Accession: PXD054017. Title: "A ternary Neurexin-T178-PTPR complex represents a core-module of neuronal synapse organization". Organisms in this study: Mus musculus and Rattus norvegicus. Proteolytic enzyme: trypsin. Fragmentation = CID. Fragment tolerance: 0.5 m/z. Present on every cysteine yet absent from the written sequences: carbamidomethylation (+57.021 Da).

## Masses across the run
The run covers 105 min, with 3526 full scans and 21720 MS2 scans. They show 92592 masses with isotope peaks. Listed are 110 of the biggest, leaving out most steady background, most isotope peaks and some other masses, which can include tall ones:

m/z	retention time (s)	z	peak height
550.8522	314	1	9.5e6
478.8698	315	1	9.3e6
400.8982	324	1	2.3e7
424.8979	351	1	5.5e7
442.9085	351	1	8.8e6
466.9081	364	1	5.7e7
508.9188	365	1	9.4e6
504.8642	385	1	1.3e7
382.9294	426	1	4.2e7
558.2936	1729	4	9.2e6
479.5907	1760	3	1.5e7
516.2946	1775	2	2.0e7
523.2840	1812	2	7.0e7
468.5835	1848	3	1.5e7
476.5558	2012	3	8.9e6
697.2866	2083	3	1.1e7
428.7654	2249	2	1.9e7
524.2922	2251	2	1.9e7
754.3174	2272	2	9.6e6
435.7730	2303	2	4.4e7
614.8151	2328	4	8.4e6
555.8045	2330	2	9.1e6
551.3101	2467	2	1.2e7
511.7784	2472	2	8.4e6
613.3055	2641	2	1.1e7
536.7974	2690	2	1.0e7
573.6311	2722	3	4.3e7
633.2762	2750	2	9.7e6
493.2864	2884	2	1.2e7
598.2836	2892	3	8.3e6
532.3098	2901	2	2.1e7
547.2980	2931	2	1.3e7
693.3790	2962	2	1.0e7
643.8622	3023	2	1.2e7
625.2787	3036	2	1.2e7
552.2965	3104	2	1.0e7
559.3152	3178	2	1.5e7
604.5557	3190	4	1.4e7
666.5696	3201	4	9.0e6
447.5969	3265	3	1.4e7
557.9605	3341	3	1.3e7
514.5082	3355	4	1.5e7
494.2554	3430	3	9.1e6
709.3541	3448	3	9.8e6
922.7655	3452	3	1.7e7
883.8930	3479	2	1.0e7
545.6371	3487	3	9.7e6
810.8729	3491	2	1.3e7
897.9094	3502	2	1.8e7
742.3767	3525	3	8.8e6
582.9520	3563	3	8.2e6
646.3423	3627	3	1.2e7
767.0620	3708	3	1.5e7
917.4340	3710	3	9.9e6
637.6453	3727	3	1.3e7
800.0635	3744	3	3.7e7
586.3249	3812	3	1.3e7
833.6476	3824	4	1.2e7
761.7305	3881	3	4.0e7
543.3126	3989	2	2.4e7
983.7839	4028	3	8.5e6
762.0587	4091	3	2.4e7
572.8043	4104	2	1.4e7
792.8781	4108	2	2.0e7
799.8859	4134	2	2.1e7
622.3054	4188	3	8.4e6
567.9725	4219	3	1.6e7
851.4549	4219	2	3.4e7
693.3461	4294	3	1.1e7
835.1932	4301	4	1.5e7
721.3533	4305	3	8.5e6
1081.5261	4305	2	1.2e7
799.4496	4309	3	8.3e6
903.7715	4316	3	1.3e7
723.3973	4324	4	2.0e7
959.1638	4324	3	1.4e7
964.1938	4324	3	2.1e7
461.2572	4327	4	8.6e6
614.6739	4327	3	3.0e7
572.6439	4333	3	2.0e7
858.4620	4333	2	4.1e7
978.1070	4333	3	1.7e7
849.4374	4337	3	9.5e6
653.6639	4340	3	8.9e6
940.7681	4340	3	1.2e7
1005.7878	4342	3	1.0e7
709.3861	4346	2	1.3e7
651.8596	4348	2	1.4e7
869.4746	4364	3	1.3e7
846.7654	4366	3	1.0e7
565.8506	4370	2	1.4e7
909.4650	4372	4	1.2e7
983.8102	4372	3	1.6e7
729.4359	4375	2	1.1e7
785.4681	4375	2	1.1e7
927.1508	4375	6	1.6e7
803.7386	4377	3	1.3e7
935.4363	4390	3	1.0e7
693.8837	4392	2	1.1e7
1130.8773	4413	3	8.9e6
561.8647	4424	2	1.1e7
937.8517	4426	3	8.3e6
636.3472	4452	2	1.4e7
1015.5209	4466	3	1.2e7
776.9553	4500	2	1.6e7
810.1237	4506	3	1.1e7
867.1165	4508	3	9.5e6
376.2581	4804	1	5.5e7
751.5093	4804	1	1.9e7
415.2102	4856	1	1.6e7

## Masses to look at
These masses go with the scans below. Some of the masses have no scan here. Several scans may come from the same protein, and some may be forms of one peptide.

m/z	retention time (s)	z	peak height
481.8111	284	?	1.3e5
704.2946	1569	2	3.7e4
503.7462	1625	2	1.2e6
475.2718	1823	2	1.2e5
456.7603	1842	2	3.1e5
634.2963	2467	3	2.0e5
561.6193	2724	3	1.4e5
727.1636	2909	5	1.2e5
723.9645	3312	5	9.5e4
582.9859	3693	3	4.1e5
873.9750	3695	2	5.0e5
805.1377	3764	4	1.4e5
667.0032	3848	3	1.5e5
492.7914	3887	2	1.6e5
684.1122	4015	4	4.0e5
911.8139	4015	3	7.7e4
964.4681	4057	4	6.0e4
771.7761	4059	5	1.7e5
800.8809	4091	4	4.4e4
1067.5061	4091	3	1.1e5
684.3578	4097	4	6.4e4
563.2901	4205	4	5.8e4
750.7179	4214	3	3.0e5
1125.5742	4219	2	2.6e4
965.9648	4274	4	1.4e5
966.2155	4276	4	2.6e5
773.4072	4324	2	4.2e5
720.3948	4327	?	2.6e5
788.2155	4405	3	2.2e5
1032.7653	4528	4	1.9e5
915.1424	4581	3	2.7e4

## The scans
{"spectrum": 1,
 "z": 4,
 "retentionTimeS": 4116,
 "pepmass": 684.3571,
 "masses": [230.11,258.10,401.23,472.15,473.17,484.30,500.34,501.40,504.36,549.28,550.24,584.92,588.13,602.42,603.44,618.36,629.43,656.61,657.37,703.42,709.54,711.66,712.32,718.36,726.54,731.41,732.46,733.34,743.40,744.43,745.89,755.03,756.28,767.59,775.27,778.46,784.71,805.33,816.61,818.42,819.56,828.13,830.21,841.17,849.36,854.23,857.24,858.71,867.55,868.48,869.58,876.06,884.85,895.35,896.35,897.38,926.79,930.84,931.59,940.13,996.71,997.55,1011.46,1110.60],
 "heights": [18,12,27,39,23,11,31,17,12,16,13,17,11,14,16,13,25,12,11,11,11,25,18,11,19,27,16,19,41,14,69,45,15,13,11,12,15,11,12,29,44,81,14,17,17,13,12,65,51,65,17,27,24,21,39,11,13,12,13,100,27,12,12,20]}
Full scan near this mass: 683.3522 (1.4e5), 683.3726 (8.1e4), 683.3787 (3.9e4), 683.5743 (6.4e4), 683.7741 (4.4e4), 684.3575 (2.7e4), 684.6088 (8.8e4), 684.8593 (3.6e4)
Peak labels: 401.23 = y3 +ILR, 500.34 = y4 +V, 629.43 = y5 +E, 743.40 = y6 +N, 784.71 = y13 2+, 828.13 = y14 2+ +S, 884.85 = y15 2+ +L, 755.03 = y19 3+, 588.13 = b5, 712.32 = b12 2+, 858.71 = b15 2+ +PPV, 940.13 = b16 2+ +Y, 996.71 = b17 2+ +L, 745.89 = b19 3+ +NE, 849.36 = b15-H2O 2+ or b7-NH3, 744.43 = y6 isotope
Hits:
1) SNRN(deam)DDYTLSVRPPVYLNEVILR (confidence 0.55)
2) SN(deam)RNDDYTLSVRPPVYLNEVILR (confidence 0.40)
Too few site-determining ions to place the modification firmly.

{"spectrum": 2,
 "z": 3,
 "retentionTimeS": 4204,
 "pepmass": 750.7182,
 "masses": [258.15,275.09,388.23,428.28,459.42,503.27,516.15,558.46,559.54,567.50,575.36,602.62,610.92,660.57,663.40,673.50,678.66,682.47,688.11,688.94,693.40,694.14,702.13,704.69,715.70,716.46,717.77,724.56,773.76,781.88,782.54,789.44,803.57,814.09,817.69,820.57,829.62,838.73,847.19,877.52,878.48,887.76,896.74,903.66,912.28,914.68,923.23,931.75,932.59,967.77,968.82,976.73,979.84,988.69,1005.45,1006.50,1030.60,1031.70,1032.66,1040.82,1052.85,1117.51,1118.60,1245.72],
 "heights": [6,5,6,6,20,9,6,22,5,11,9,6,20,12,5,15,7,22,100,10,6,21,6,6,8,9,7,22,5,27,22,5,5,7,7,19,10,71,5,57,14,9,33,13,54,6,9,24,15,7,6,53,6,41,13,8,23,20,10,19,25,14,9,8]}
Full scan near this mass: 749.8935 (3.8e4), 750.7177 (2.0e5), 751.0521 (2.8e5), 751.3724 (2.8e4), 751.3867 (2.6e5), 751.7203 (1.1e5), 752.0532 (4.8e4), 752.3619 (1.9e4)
Peak labels: 388.23 = y3 +LQK, 459.42 = y4 +A, 558.46 = y5 +V, 673.50 = y6 +D, 820.57 = y7 +M(ox), 877.52 = y8 +G, 1005.45 = y9 +Q, 503.27 = y9 2+, 567.50 = y10 2+ +Q, 610.92 = y11 2+ +S, 660.57 = y12 2+ +V, 724.56 = y13 2+ +K, 781.88 = y14 2+ +D, 838.73 = y15 2+ +L, 912.28 = y16 2+ +F, 976.73 = y17 2+ +E, 1040.82 = y18 2+ +Q, 694.14 = y18 3+, 428.28 = b4, 575.36 = b5 +F, 1030.60 = b9, 1245.72 = b11 +SQ, 789.44 = b14 2+ +QGM(ox), 847.19 = b15 2+ +D, 896.74 = b16 2+ +V, 988.69 = b18 2+ +AL, 1052.85 = b19 2+ +Q, 258.15 = y2-NH3, 829.62 = y15-H2O 2+, 887.76 = b16-H2O 2+, 923.23 = b17-H2O 2+, 715.70 = y13-H2O 2+ or b13 2+, 878.48 = y8 isotope, 1006.50 = y9 isotope
Hits:
1) GIQEFLDKVSQQGM(ox)DVALQK (confidence 0.99)

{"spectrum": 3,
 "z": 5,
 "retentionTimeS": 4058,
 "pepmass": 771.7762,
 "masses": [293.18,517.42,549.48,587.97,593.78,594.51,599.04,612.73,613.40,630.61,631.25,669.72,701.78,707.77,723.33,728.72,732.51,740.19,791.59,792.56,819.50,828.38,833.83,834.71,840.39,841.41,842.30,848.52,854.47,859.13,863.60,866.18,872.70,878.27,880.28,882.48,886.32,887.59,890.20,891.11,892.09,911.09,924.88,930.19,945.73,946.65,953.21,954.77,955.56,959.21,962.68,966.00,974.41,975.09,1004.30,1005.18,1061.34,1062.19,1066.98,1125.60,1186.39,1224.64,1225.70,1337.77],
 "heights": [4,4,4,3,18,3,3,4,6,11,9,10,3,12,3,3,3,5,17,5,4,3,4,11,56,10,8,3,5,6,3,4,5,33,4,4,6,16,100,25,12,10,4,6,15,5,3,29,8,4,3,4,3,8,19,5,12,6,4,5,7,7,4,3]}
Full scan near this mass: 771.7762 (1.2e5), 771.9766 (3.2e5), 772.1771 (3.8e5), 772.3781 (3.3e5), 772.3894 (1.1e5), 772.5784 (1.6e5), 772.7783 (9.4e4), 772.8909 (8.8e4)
Peak labels: 890.20 = y15 2+, 954.77 = y16 2+ +E, 1004.30 = y17 2+ +V, 1061.34 = y18 2+ +N, 707.77 = y18 3+, 840.39 = y21 3+ +FSY, 911.09 = y23 3+ +VL, 293.18 = b2 +YE, 1125.60 = b9, 1224.64 = b10 +V, 1337.77 = b11 +L, 974.41 = b16 2+, 945.73 = y16-H2O 2+, 669.72 = b11 2+ or y17 3+, 1225.70 = b10 isotope
Hits:
1) YEISPDKEYVLFSYNVEPVYQHSHTGYYVLSK (confidence 0.90)

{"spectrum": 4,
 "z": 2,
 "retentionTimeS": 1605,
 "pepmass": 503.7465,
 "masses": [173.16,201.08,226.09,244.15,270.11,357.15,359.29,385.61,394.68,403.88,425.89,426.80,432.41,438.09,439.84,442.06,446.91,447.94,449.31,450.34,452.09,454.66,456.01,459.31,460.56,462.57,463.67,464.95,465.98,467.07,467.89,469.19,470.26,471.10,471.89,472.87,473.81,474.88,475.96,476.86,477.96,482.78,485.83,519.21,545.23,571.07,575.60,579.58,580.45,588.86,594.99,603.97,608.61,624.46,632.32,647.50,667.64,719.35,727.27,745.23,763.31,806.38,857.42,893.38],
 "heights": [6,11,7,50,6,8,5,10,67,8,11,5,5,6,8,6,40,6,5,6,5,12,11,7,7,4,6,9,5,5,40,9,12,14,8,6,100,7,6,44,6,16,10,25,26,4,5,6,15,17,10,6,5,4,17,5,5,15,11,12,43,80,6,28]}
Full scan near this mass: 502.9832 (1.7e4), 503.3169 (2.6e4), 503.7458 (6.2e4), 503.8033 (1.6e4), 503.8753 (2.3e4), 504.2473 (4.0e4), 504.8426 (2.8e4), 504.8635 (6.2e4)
Peak labels: 244.15 = y2 +PK, 359.29 = y3 +D, 519.21 = y4 +C, 632.32 = y5 +L, 719.35 = y6 +S, 806.38 = y7 +S, 403.88 = y7 2+, 893.38 = y8 +S, 201.08 = b2 +IS, 763.31 = b7, 226.09 = y2-H2O, 394.68 = y7-H2O 2+, 270.11 = b3-H2O, 357.15 = b4-H2O, 470.26 = b5-H2O, 745.23 = b7-H2O, 173.16 = a2
Hits:
1) ISSSLCDPK (confidence 0.99)

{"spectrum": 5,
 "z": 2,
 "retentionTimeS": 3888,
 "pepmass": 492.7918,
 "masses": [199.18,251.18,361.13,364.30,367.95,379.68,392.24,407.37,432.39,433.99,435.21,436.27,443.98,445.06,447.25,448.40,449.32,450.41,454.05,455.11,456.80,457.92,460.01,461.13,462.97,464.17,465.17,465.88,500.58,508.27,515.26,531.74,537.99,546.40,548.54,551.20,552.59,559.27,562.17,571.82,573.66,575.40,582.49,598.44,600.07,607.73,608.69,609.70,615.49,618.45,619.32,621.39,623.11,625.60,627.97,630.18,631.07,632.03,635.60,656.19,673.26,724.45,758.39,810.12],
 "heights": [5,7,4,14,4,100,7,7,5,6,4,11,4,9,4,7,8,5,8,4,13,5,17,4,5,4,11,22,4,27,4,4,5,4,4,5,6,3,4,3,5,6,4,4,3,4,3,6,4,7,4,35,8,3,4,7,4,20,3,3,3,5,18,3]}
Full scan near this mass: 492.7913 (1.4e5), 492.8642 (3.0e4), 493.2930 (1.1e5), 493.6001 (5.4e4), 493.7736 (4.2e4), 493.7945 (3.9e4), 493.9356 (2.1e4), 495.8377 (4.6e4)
Peak labels: 361.13 = y2 +WR, 508.27 = y3 +F, 621.39 = y4 +L, 251.18 = b2 +HL, 364.30 = b3 +L, 449.32 = a4
Hits:
1) HLLLFWR (confidence 0.90)

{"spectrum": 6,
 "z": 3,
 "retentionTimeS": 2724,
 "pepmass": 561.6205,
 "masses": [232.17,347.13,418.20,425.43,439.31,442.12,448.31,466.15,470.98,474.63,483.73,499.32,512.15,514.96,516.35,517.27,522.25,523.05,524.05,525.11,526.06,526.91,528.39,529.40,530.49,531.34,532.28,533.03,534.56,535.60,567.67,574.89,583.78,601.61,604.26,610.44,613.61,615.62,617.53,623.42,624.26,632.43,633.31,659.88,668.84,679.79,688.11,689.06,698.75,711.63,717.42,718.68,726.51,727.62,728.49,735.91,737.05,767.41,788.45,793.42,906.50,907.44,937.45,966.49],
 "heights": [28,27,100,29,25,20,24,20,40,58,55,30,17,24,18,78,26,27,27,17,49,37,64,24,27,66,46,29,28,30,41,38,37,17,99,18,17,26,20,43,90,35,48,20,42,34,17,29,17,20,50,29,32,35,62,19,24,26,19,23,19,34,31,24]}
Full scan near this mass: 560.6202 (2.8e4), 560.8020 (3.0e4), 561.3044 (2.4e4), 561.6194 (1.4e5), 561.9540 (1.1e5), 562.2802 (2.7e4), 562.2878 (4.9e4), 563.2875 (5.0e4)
Peak labels: 232.17 = y2 +GR, 347.13 = y3 +D, 418.20 = y4 +A, 517.27 = y5 +V, 604.26 = y6 +S, 717.42 = y7 +L, 788.45 = y8 +A, 448.31 = b9 2+, 966.49 = b10 +A, 483.73 = b10 2+, 583.78 = b12 2+ +LS, 633.31 = b13 2+ +V, 668.84 = b14 2+ +A, 726.51 = b15 2+ +D, 439.31 = b9-H2O 2+
Hits:
1) DLHGSQGSLALSVADGR (confidence 0.99)

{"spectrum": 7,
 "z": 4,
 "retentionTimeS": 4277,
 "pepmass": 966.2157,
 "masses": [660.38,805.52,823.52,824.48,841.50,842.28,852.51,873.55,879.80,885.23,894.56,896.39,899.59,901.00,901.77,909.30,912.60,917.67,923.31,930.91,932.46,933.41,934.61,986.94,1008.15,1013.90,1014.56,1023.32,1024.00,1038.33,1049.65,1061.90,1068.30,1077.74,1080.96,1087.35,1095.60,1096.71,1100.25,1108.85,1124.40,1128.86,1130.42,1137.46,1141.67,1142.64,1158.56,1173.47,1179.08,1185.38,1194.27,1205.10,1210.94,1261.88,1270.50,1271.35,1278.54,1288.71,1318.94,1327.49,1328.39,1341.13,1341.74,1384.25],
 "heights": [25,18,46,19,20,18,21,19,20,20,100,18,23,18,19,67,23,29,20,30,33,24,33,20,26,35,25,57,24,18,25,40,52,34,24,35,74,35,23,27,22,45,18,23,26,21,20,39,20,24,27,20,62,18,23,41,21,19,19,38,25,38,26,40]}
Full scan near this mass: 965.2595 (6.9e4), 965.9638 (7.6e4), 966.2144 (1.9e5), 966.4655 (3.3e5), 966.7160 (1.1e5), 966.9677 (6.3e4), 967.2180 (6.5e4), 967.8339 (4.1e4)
Peak labels: 660.38 = y6, 823.52 = y7 +Y, 1095.60 = y10 +GTN, 1023.32 = y18 2+, 1108.85 = y20 2+ +GN, 1137.46 = y21 2+ +G, 899.59 = b10, 1141.67 = b12 +LE, 1288.71 = b13 +F, 852.51 = b18 2+, 909.30 = b19 2+ +N, 1271.35 = b25 2+, 1384.25 = b27 2+ +IL, 1068.30 = b31 3+, 1087.35 = b32 3+ +G, 1173.47 = b34 3+ +EE, 824.48 = y7 isotope, 1096.71 = y10 isotope, 1142.64 = b12 isotope
Hits:
1) KGGVNGLTGDLEFGEN(deam)GGNPNVHFEILGTNYGEELGR (confidence 0.35)
2) KGGVNGLTGDLEFGENGGNPNVHFEILGTNYGEELGR selected as M+1 (confidence 0.15)
3) KGGVN(deam)GLTGDLEFGENGGNPNVHFEILGTNYGEELGR (confidence 0.15)
4) KGGVNGLTGDLEFGENGGN(deam)PNVHFEILGTNYGEELGR (confidence 0.10)

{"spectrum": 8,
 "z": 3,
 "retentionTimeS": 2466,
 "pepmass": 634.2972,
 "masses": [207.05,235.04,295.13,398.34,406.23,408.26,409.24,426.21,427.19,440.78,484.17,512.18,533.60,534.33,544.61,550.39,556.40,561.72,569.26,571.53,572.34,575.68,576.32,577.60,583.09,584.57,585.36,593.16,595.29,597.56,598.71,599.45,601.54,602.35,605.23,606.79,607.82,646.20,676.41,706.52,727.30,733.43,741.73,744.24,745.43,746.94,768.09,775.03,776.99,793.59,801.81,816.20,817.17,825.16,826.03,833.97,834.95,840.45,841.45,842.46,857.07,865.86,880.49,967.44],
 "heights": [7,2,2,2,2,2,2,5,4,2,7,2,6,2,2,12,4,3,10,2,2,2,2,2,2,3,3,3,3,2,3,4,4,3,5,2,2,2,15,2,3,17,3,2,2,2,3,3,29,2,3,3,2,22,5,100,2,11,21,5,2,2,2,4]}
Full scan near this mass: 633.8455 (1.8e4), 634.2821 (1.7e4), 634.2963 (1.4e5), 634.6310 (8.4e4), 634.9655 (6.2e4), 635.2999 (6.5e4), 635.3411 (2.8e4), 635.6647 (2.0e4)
Peak labels: 569.26 = y5, 880.49 = y8 +SSH, 967.44 = y9 +S, 676.41 = y13 2+, 733.43 = y14 2+ +N, 833.97 = y16 2+ +NS, 235.04 = b2 +SF, 825.16 = y16-H2O 2+, 207.05 = a2, 550.39 = b5 or y16-H2O 3+, 776.99 = y15 2+ or b15 2+
Hits:
1) SFNSNLTAVSSSHYGSSR (confidence 0.99)

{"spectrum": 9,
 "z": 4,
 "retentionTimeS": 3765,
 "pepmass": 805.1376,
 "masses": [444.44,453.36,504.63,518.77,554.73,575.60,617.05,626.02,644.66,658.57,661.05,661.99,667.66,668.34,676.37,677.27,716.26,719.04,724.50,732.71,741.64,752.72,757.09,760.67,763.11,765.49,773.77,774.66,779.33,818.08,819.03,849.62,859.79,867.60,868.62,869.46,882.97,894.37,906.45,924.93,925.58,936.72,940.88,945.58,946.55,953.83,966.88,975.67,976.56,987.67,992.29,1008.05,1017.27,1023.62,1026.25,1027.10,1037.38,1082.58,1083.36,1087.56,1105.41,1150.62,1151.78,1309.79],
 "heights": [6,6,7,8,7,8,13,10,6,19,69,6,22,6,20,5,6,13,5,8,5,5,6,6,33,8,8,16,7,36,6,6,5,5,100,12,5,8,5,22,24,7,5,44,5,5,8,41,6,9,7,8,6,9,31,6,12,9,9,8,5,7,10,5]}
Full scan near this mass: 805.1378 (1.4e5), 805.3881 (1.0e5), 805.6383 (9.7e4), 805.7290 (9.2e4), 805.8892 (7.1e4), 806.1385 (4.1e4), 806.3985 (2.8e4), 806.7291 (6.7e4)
Peak labels: 658.57 = y5, 661.05 = y10 2+, 818.08 = y13 2+ +AQD, 868.62 = y14 2+ +T, 924.93 = y15 2+ +L, 617.05 = y15 3+, 975.67 = y16 2+ +T, 1026.25 = y17 2+ +T, 1082.58 = y18 2+ +L, 987.67 = y26 3+, 765.49 = b7, 906.45 = b9-NH3, 1037.38 = b10-NH3, 1150.62 = b11-NH3, 676.37 = b6-H2O or b13-H2O 2+
Hits:
1) QEEGLHAGTMLTTLTAQDPDRYMQQNIR (confidence 0.90)

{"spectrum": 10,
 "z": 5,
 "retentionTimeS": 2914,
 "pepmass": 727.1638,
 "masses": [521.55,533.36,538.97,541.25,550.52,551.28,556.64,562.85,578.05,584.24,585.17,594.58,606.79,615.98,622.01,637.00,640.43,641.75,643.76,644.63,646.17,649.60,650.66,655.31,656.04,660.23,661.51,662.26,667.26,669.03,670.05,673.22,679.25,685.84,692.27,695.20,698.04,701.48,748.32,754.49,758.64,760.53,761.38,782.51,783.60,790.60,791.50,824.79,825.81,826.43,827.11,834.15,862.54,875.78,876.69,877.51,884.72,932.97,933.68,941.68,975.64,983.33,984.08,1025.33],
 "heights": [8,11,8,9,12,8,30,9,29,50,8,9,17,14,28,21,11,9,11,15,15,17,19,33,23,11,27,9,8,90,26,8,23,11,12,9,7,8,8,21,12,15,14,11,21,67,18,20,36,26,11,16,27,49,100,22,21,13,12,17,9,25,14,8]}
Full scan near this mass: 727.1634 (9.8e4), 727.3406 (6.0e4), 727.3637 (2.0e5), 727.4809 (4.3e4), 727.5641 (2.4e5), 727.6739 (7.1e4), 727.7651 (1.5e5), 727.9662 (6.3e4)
Peak labels: 669.03 = y10 2+, 790.60 = y12 2+ +QD, 876.69 = y14 2+ +TA, 932.97 = y15 2+ +L, 640.43 = b5, 826.43 = b7 +EG, 538.97 = b9 2+ +LH, 783.60 = b14 2+, 834.15 = b15 2+ +T, 556.64 = b15 3+, 884.72 = b16 2+ +T
Hits:
1) IIRQEEGLHAGTM(ox)LTTLTAQDPDRYM(ox)QQNIR (confidence 0.90)

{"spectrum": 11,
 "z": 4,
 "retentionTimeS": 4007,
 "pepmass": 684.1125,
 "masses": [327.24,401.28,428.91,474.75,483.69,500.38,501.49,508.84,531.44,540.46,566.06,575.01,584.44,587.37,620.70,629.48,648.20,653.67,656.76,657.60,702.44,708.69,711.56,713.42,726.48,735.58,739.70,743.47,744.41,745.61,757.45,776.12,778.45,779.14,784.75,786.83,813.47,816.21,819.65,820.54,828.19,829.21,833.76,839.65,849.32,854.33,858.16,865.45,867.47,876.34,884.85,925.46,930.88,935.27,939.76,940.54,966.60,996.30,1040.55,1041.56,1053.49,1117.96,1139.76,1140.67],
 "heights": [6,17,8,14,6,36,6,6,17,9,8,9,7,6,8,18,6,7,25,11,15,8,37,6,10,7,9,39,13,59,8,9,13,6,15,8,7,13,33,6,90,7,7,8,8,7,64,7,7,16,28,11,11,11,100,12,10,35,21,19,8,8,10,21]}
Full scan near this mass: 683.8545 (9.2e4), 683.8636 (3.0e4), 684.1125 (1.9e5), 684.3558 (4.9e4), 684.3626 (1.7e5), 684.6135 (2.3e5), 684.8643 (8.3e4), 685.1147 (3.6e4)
Peak labels: 401.28 = y3 +ILR, 500.38 = y4 +V, 629.48 = y5 +E, 743.47 = y6 +N, 428.91 = y7 2+ +L, 784.75 = y13 2+, 828.19 = y14 2+ +S, 884.85 = y15 2+ +L, 935.27 = y16 2+ +T, 587.37 = b5, 865.45 = b7 +DY, 483.69 = b8 2+ +T, 540.46 = b9 2+ +L, 711.56 = b12 2+ +SVR, 858.16 = b15 2+ +PPV, 939.76 = b16 2+ +Y, 996.30 = b17 2+ +L, 1117.96 = b19 2+ +NE, 745.61 = b19 3+, 778.45 = b20 3+ +V, 816.21 = b21 3+ +I, 474.75 = b12 3+ or b8-H2O 2+, 501.49 = y4 isotope, 744.41 = y6 isotope
Hits:
1) SNRNDDYTLSVRPPVYLNEVILR (confidence 0.99)

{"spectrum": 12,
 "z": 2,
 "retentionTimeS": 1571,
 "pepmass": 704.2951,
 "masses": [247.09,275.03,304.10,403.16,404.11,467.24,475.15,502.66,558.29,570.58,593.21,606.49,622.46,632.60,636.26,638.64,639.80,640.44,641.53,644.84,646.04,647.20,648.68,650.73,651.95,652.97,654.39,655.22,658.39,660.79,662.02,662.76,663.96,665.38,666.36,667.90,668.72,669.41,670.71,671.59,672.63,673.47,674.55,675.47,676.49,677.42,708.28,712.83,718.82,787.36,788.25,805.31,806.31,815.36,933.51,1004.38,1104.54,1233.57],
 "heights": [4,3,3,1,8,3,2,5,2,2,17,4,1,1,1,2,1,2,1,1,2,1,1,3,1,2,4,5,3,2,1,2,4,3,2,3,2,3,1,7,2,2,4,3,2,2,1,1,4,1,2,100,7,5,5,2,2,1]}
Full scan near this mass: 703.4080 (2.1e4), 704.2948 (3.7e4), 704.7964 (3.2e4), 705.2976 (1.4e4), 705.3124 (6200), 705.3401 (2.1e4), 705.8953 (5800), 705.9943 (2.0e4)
Peak labels: 304.10 = y2 +ER, 593.21 = y4 +CE, 805.31 = y6 +PD, 933.51 = y7 +K, 467.24 = y7 2+, 502.66 = y8 2+ +A, 275.03 = b2 +(pyro)-QY, 404.11 = b3 +E, 475.15 = b4 +A, 815.36 = b7 +KPD, 1104.54 = b9 +CE, 247.09 = a2, 806.31 = y6 isotope
Hits:
1) (pyro)-QYEAKPDCEER (confidence 0.99)

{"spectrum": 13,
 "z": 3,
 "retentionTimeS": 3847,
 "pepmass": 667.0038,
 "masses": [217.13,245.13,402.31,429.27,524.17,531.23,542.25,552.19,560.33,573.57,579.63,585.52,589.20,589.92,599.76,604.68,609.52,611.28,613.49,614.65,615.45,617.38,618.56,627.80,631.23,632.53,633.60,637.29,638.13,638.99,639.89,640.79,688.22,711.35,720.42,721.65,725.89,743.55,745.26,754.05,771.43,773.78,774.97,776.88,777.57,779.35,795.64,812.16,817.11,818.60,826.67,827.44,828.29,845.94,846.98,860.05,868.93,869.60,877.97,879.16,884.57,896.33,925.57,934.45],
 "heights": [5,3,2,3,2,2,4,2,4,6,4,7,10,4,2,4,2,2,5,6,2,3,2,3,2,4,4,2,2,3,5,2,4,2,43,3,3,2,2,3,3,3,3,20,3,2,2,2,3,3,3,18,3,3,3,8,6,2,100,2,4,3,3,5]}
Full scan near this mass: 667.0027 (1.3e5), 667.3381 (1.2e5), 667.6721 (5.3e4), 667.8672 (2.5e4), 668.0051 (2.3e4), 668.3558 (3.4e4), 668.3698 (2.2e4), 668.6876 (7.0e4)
Peak labels: 402.31 = y3 +LNR, 531.23 = y4 +E, 589.20 = y9 2+, 720.42 = y11 2+ +FD, 776.88 = y12 2+ +L, 827.44 = y13 2+ +T, 877.97 = y14 2+ +T, 245.13 = b2 +MI, 560.33 = b5 +TTL, 217.13 = a2
Hits:
1) MITTLFDTM(ox)RIEELNR (confidence 0.99)

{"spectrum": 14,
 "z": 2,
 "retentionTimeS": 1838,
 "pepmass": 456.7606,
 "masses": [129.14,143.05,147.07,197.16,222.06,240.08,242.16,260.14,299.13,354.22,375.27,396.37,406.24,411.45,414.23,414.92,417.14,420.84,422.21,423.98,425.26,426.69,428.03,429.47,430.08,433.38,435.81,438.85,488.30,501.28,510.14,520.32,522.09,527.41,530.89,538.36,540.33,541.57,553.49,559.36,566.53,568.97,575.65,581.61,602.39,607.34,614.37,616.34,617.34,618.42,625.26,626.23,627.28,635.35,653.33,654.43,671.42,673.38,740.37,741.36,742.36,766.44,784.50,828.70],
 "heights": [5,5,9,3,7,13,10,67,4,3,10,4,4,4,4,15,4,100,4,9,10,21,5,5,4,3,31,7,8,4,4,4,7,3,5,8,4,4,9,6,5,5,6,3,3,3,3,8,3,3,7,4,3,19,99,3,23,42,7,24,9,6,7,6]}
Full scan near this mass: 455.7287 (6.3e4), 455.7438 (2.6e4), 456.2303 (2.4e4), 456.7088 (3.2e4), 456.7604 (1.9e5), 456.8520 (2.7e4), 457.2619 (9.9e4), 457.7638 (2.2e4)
Peak labels: 147.07 = y1 +K, 260.14 = y2 +I, 375.27 = y3 +D, 488.30 = y4 +L, 559.36 = y5 +A, 616.34 = y6 +G, 673.38 = y7 +G, 240.08 = b2 +(pyro)-QK, 354.22 = b4 +GG, 425.26 = b5 +A, 538.36 = b6 +L, 653.33 = b7 +D, 766.44 = b8 +I, 129.14 = y1-H2O, 242.16 = y2-H2O, 784.50 = y8-NH3, 222.06 = b2-H2O, 520.32 = b6-H2O, 635.35 = b7-H2O, 617.34 = y6 isotope, 654.43 = b7 isotope
Hits:
1) (pyro)-QKGGALDIK (confidence 0.99)

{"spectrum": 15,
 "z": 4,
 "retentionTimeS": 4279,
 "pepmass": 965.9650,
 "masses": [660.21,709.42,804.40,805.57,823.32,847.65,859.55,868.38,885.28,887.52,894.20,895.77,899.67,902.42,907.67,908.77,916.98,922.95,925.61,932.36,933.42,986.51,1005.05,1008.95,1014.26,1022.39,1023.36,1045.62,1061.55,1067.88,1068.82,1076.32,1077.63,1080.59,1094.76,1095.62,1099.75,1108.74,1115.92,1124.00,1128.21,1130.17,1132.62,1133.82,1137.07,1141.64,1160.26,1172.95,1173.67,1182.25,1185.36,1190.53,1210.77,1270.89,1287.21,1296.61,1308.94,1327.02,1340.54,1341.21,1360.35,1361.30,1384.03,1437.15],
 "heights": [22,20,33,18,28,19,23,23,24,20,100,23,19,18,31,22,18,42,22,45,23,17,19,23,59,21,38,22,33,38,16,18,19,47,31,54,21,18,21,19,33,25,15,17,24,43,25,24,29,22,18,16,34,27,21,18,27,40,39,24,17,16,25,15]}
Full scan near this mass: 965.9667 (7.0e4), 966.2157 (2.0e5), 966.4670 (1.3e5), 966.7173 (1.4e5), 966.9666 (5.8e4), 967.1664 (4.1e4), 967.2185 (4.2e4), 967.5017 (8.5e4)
Peak labels: 660.21 = y6, 823.32 = y7 +Y, 1095.62 = y10 +GTN, 1023.36 = y18 2+, 1108.74 = y20 2+ +GN, 1137.07 = y21 2+ +G, 1287.21 = y24 2+ +GEN, 907.67 = y25 3+ +F, 1141.64 = b12, 1132.62 = b23 2+, 1270.89 = b25 2+ +FE, 1327.02 = b26 2+ +I, 1384.03 = b27 2+ +L, 922.95 = b27 3+, 1210.77 = b35 3+, 1077.63 = y10-H2O, 709.42 = b8-H2O
Hits:
1) KGGVNGLTGDLEFGENGGNPNVHFEILGTNYGEELGR (confidence 0.99)

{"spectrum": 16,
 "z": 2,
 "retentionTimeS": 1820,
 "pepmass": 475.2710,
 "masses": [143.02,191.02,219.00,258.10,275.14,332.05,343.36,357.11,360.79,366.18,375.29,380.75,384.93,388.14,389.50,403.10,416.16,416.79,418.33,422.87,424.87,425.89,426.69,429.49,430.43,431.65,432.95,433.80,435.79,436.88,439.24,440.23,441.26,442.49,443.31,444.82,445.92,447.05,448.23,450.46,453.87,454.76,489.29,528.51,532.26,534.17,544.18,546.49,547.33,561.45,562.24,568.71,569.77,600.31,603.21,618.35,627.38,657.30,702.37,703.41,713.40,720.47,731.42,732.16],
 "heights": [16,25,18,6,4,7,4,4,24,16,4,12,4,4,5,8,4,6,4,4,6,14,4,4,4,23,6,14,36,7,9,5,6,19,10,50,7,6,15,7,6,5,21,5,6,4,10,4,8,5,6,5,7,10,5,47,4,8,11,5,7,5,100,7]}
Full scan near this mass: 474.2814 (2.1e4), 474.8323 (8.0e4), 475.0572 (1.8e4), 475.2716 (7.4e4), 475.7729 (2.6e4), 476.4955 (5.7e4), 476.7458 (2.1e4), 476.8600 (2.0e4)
Peak labels: 275.14 = y2 +KK, 388.14 = y3 +I, 489.29 = y4 +T, 618.35 = y5 +E, 731.42 = y6 +L, 366.18 = y6 2+, 431.65 = y7 2+ +M, 219.00 = b2 +SM, 332.05 = b3 +L, 562.24 = b5 +ET, 258.10 = y2-NH3, 600.31 = y5-H2O, 713.40 = y6-H2O, 544.18 = b5-H2O, 657.30 = b6-H2O, 191.02 = a2
Hits:
1) SMLETIKK (confidence 0.99)

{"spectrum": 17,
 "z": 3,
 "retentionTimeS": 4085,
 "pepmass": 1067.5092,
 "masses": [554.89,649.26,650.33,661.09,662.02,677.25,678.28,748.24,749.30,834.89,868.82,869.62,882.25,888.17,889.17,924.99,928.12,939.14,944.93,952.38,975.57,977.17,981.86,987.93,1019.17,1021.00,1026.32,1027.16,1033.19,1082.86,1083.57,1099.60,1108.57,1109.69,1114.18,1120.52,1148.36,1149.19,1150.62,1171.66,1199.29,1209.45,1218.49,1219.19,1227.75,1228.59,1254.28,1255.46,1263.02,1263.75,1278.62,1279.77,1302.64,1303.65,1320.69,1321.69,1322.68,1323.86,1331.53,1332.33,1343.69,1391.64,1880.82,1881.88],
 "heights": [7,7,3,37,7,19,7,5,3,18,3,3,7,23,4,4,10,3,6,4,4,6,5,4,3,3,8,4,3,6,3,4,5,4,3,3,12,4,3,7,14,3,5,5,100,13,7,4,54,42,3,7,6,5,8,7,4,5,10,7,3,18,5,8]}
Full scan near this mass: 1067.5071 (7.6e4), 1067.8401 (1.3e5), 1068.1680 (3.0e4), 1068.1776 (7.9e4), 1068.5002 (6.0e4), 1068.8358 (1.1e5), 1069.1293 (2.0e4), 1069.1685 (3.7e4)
Compared with scan 9, the neutral mass is about 17.02 Da lighter. Recurring here: that scan's y10 2+, y15 2+, y16 2+, y17 2+ and y18 2+. Shifted by that mass: scan 9's b7 to 748.24.
Peak labels: 952.38 = y7, 1108.57 = y8 +R, 554.89 = y8 2+, 1320.69 = y10 +PD, 661.09 = y10 2+, 924.99 = y15 2+, 975.57 = y16 2+ +T, 1026.32 = y17 2+ +T, 1082.86 = y18 2+ +L, 1148.36 = y19 2+ +M, 1263.02 = y22 2+ +AGT, 1331.53 = y23 2+ +H, 677.25 = b6, 748.24 = b7 +A, 1150.62 = b11, 1880.82 = b18, 1302.64 = y10-H2O, 888.17 = y23 3+ or b9-H2O, 928.12 = b25-H2O 3+ or b25-NH3 3+, 678.28 = b6 isotope, 1109.69 = y8 isotope, 1321.69 = y10 isotope
Hits:
1) (pyro)-QEEGLHAGTMLTTLTAQDPDRYMQQNIR (confidence 0.90)

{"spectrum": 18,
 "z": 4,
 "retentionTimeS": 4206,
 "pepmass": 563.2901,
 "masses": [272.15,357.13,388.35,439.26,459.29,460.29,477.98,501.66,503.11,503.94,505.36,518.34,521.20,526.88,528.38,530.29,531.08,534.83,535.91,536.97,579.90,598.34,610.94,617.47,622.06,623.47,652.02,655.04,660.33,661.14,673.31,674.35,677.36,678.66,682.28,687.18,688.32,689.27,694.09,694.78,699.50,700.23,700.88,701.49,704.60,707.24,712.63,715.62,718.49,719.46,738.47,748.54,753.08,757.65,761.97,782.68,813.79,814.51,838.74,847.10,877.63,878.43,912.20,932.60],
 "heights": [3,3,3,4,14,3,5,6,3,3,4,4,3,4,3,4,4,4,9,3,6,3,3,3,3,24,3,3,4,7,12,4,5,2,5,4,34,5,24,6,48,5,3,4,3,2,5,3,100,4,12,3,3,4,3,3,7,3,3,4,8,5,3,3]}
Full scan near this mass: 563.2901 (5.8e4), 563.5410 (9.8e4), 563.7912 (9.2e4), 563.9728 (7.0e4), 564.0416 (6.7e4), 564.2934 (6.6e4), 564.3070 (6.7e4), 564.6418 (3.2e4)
The same neutral mass as scan 2, at another charge and at about the same time. The peaks in common include scan 2's y3, y4, y6 and y18 3+.
Peak labels: 388.35 = y3 +LQK, 459.29 = y4 +A, 673.31 = y6 +DV, 694.09 = y18 3+, 688.32 = b6, 623.47 = b11 2+, 460.29 = y4 isotope, 674.35 = y6 isotope, 689.27 = b6 isotope
Hits:
1) GIQEFLDKVSQQGM(ox)DVALQK (confidence 0.99)

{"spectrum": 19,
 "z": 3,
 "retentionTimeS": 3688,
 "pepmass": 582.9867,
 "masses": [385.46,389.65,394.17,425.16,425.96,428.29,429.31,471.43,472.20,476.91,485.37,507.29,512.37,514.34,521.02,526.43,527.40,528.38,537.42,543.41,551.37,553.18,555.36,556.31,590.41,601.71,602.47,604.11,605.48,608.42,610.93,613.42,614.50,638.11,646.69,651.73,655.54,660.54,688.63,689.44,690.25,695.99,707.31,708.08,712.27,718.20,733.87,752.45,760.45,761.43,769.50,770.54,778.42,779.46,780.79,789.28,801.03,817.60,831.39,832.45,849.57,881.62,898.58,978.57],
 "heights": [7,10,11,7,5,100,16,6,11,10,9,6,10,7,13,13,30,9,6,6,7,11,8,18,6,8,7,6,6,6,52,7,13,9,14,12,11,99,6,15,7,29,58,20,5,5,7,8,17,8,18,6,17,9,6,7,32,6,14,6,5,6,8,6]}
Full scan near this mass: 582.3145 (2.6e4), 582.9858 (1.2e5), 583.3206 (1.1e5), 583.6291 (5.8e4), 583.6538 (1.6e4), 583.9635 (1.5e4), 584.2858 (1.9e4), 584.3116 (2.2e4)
Peak labels: 428.29 = y4, 527.40 = y5 +V, 655.54 = y6 +Q, 769.50 = y7 +N, 898.58 = y8 +E, 485.37 = y9 2+ +A, 521.02 = y10 2+ +A, 394.17 = b3 +M(ox)FV, 507.29 = b4 +L, 608.42 = b5 +T, 707.31 = b6 +V, 778.42 = b7 +A, 849.57 = b8 +A, 978.57 = b9 +E, 610.93 = b11 2+ +NQ, 660.54 = b12 2+ +V, 752.45 = y7-NH3, 689.44 = b6-H2O, 760.45 = b7-H2O, 429.31 = y4 isotope, 528.38 = y5 isotope, 690.25 = b6-H2O isotope, 761.43 = b7-H2O isotope, 770.54 = y7 isotope, 779.46 = b7 isotope
Hits:
1) M(ox)FVLTVAAENQVPLAK (confidence 0.99)

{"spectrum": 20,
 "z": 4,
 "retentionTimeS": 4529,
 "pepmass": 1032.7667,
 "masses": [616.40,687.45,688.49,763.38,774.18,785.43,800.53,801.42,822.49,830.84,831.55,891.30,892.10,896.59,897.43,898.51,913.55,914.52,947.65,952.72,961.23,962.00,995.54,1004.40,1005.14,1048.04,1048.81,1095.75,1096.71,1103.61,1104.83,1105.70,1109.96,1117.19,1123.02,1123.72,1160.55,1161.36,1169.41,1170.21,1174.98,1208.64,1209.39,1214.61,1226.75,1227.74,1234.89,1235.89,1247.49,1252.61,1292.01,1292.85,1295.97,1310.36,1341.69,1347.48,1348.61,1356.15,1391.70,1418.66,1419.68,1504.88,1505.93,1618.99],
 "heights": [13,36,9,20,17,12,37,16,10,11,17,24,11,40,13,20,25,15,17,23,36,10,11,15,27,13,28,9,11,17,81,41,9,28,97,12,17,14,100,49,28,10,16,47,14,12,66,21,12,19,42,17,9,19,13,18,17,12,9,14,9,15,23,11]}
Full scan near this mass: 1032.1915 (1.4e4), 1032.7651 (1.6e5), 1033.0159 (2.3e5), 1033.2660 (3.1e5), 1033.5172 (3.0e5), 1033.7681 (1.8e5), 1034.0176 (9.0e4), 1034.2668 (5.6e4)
Peak labels: 616.40 = y5, 687.45 = y6 +A, 800.53 = y7 +L, 913.55 = y8 +L, 1226.75 = y11 +TVL, 1341.69 = y12 +D, 1504.88 = y13 +Y, 891.30 = y15 2+ +YI, 947.65 = y16 2+ +L, 1104.83 = y19 2+ +ISN, 1169.41 = y20 2+ +E, 1234.89 = y21 2+ +M, 1292.01 = y22 2+ +N, 1356.15 = y23 2+ +Q, 1391.70 = y24 2+ +A, 1123.02 = y29 3+, 1214.61 = y31 3+ +CD, 1310.36 = y34 3+ +SSL, 763.38 = b7, 1103.61 = b10 +PKD, 1418.66 = b13 +PFA, 896.59 = b16 2+ +QNM, 961.23 = b17 2+ +E, 1174.98 = b21 2+, 688.49 = y6 isotope, 801.42 = y7 isotope, 914.52 = y8 isotope, 1227.74 = y11 isotope, 1419.68 = b13 isotope
Hits:
1) ISSSLCDPKDPFAQNMEISNLYIYDTVLLLANAFHK (confidence 0.99)

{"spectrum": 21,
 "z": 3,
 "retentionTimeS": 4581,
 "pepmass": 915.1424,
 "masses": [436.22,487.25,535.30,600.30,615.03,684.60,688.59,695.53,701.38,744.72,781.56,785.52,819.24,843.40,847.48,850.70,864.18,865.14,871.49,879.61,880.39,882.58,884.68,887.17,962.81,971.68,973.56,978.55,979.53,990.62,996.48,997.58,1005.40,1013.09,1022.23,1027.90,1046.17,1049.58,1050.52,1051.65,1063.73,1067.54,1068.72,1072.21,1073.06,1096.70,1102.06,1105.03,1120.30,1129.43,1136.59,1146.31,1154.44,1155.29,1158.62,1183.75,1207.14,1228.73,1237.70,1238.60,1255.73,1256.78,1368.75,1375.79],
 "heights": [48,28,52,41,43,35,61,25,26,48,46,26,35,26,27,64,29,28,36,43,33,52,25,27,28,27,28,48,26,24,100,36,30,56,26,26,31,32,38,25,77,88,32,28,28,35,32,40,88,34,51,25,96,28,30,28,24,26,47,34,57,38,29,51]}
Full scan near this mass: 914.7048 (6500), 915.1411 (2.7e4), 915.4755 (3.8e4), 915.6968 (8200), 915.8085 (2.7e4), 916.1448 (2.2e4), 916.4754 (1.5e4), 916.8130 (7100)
Peak labels: 436.22 = y4, 535.30 = y5 +V, 781.56 = y7 +FV, 882.58 = y8 +T, 996.48 = y9 +N, 1067.54 = y10 +A, 1255.73 = y12 +TS, 1368.75 = y13 +I, 971.68 = y18 2+, 1022.23 = y19 2+ +T, 1129.43 = y21 2+ +LT, 487.25 = b4, 600.30 = b5 +L, 701.38 = b6 +T, 1228.73 = b11, 1375.79 = b12 +F, 688.59 = b12 2+, 744.72 = b13 2+ +I, 1105.03 = b20 2+, 1154.44 = y11 or b21 2+, 997.58 = y9 isotope, 1068.72 = y10 isotope, 1256.78 = y12 isotope
Hits:
1) VCNILTTLQNAFITSANTFVVGMTK (confidence 0.99)

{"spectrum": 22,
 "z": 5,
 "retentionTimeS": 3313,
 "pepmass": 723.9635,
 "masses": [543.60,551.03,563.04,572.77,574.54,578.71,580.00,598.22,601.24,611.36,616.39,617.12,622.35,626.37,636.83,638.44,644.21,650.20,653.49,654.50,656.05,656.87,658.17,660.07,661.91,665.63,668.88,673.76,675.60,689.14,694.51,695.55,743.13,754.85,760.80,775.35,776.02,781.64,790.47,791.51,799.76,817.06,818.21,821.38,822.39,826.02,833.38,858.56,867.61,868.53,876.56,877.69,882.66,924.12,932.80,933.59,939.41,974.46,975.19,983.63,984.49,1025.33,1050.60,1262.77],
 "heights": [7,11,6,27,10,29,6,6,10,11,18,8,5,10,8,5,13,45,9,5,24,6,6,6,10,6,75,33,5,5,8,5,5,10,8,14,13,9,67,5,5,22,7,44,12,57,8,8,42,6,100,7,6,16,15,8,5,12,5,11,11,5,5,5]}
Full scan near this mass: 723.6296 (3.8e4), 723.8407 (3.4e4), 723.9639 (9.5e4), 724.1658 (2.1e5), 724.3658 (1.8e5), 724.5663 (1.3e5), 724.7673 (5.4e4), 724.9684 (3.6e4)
Against scan 10, this peptide measures about 16.00 Da lighter. Recurring here: scan 10's y10 2+ and y12 2+. Moved by the same mass, divided by the ion's charge: scan 10's b14 2+ to 775.35, b16 2+ to 876.56.
Peak labels: 668.88 = y10 2+, 790.47 = y12 2+ +QD, 939.41 = b8, 574.54 = b10 2+ +HA, 653.49 = b12 2+ +GT, 775.35 = b14 2+ +ML, 876.56 = b16 2+ +TT, 867.61 = b16-H2O 2+, 656.05 = y16 3+ or b18 3+, 826.02 = b15 2+ or y13 2+, 924.12 = b17-H2O 2+ or y15-H2O 2+, 932.80 = y15 2+ or b17 2+, 974.46 = y16-H2O 2+ or b18-H2O 2+, 983.63 = y16 2+ or b18 2+
Hits:
1) IIRQEEGLHAGTMLTTLTAQDPDRYM(ox)QQNIR (confidence 0.90)

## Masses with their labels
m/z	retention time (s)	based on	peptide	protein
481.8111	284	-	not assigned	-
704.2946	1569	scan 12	(pyro)-QYEAKPDCEER	Rasgrf1
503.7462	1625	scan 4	ISSSLCDPK	Grid2
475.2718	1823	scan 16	SMLETIKK	Grid2
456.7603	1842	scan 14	(pyro)-QKGGALDIK	Grid2
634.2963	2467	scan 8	SFNSNLTAVSSSHYGSSR	Erbin
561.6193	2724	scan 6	DLHGSQGSLALSVADGR	Erbin
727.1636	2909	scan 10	IIRQEEGLHAGTM(ox)LTTLTAQDPDRYM(ox)QQNIR	Cdh2
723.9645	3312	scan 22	IIRQEEGLHAGTMLTTLTAQDPDRYM(ox)QQNIR	Cdh2
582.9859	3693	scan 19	M(ox)FVLTVAAENQVPLAK	Cdh2
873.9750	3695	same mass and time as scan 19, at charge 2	M(ox)FVLTVAAENQVPLAK	Cdh2
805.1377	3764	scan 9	QEEGLHAGTMLTTLTAQDPDRYMQQNIR	Cdh2
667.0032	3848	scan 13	MITTLFDTM(ox)RIEELNR	Grid2
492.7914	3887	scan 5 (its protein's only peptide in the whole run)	HLLLFWR	RCG36322 (A6IQ31) (rests on one peptide)
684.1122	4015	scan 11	SNRNDDYTLSVRPPVYLNEVILR	Grid2
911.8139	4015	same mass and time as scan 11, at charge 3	SNRNDDYTLSVRPPVYLNEVILR	Grid2
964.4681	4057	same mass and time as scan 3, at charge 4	YEISPDKEYVLFSYNVEPVYQHSHTGYYVLSK	Dpp6
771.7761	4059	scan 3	YEISPDKEYVLFSYNVEPVYQHSHTGYYVLSK	Dpp6
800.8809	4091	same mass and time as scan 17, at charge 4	(pyro)-QEEGLHAGTMLTTLTAQDPDRYMQQNIR	Cdh2
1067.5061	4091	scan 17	(pyro)-QEEGLHAGTMLTTLTAQDPDRYMQQNIR	Cdh2
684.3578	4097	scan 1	SNRN(deam)DDYTLSVRPPVYLNEVILR (site uncertain)	Grid2
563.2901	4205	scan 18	GIQEFLDKVSQQGM(ox)DVALQK	Grid2
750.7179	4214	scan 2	GIQEFLDKVSQQGM(ox)DVALQK	Grid2
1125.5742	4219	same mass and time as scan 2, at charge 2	GIQEFLDKVSQQGM(ox)DVALQK	Grid2
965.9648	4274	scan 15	KGGVNGLTGDLEFGENGGNPNVHFEILGTNYGEELGR	Grid2
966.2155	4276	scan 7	KGGVNGLTGDLEFGEN(deam)GGNPNVHFEILGTNYGEELGR (only a guess)	Grid2, if the peptide is right
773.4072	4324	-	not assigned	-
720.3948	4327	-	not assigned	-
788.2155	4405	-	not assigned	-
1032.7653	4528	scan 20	ISSSLCDPKDPFAQNMEISNLYIYDTVLLLANAFHK	Grid2
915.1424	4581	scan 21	VCNILTTLQNAFITSANTFVVGMTK	Nwd2

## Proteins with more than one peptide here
- Scans 1, 2, 4, 11, 13, 14, 15, 16, 18 and 20: 8 peptides of Glutamate receptor ionotropic, delta-2 (Grid2, Q61625). These scans cover residues 136-158, 180-199, 207-222, 305-340, 368-411 and 821-829 of its 1007 residues. Scan 7 may belong here too.
- Scans 6 and 8: 2 peptides of Isoform 2 of Erbin (Erbin, Q80TH2-2). These scans cover residues 1209-1243 of its 1450 residues.
- Scans 9, 10, 17, 19 and 22: 3 peptides of Cadherin-2 (Cdh2, P15116). These scans cover residues 457-472 and 503-533 of its 906 residues.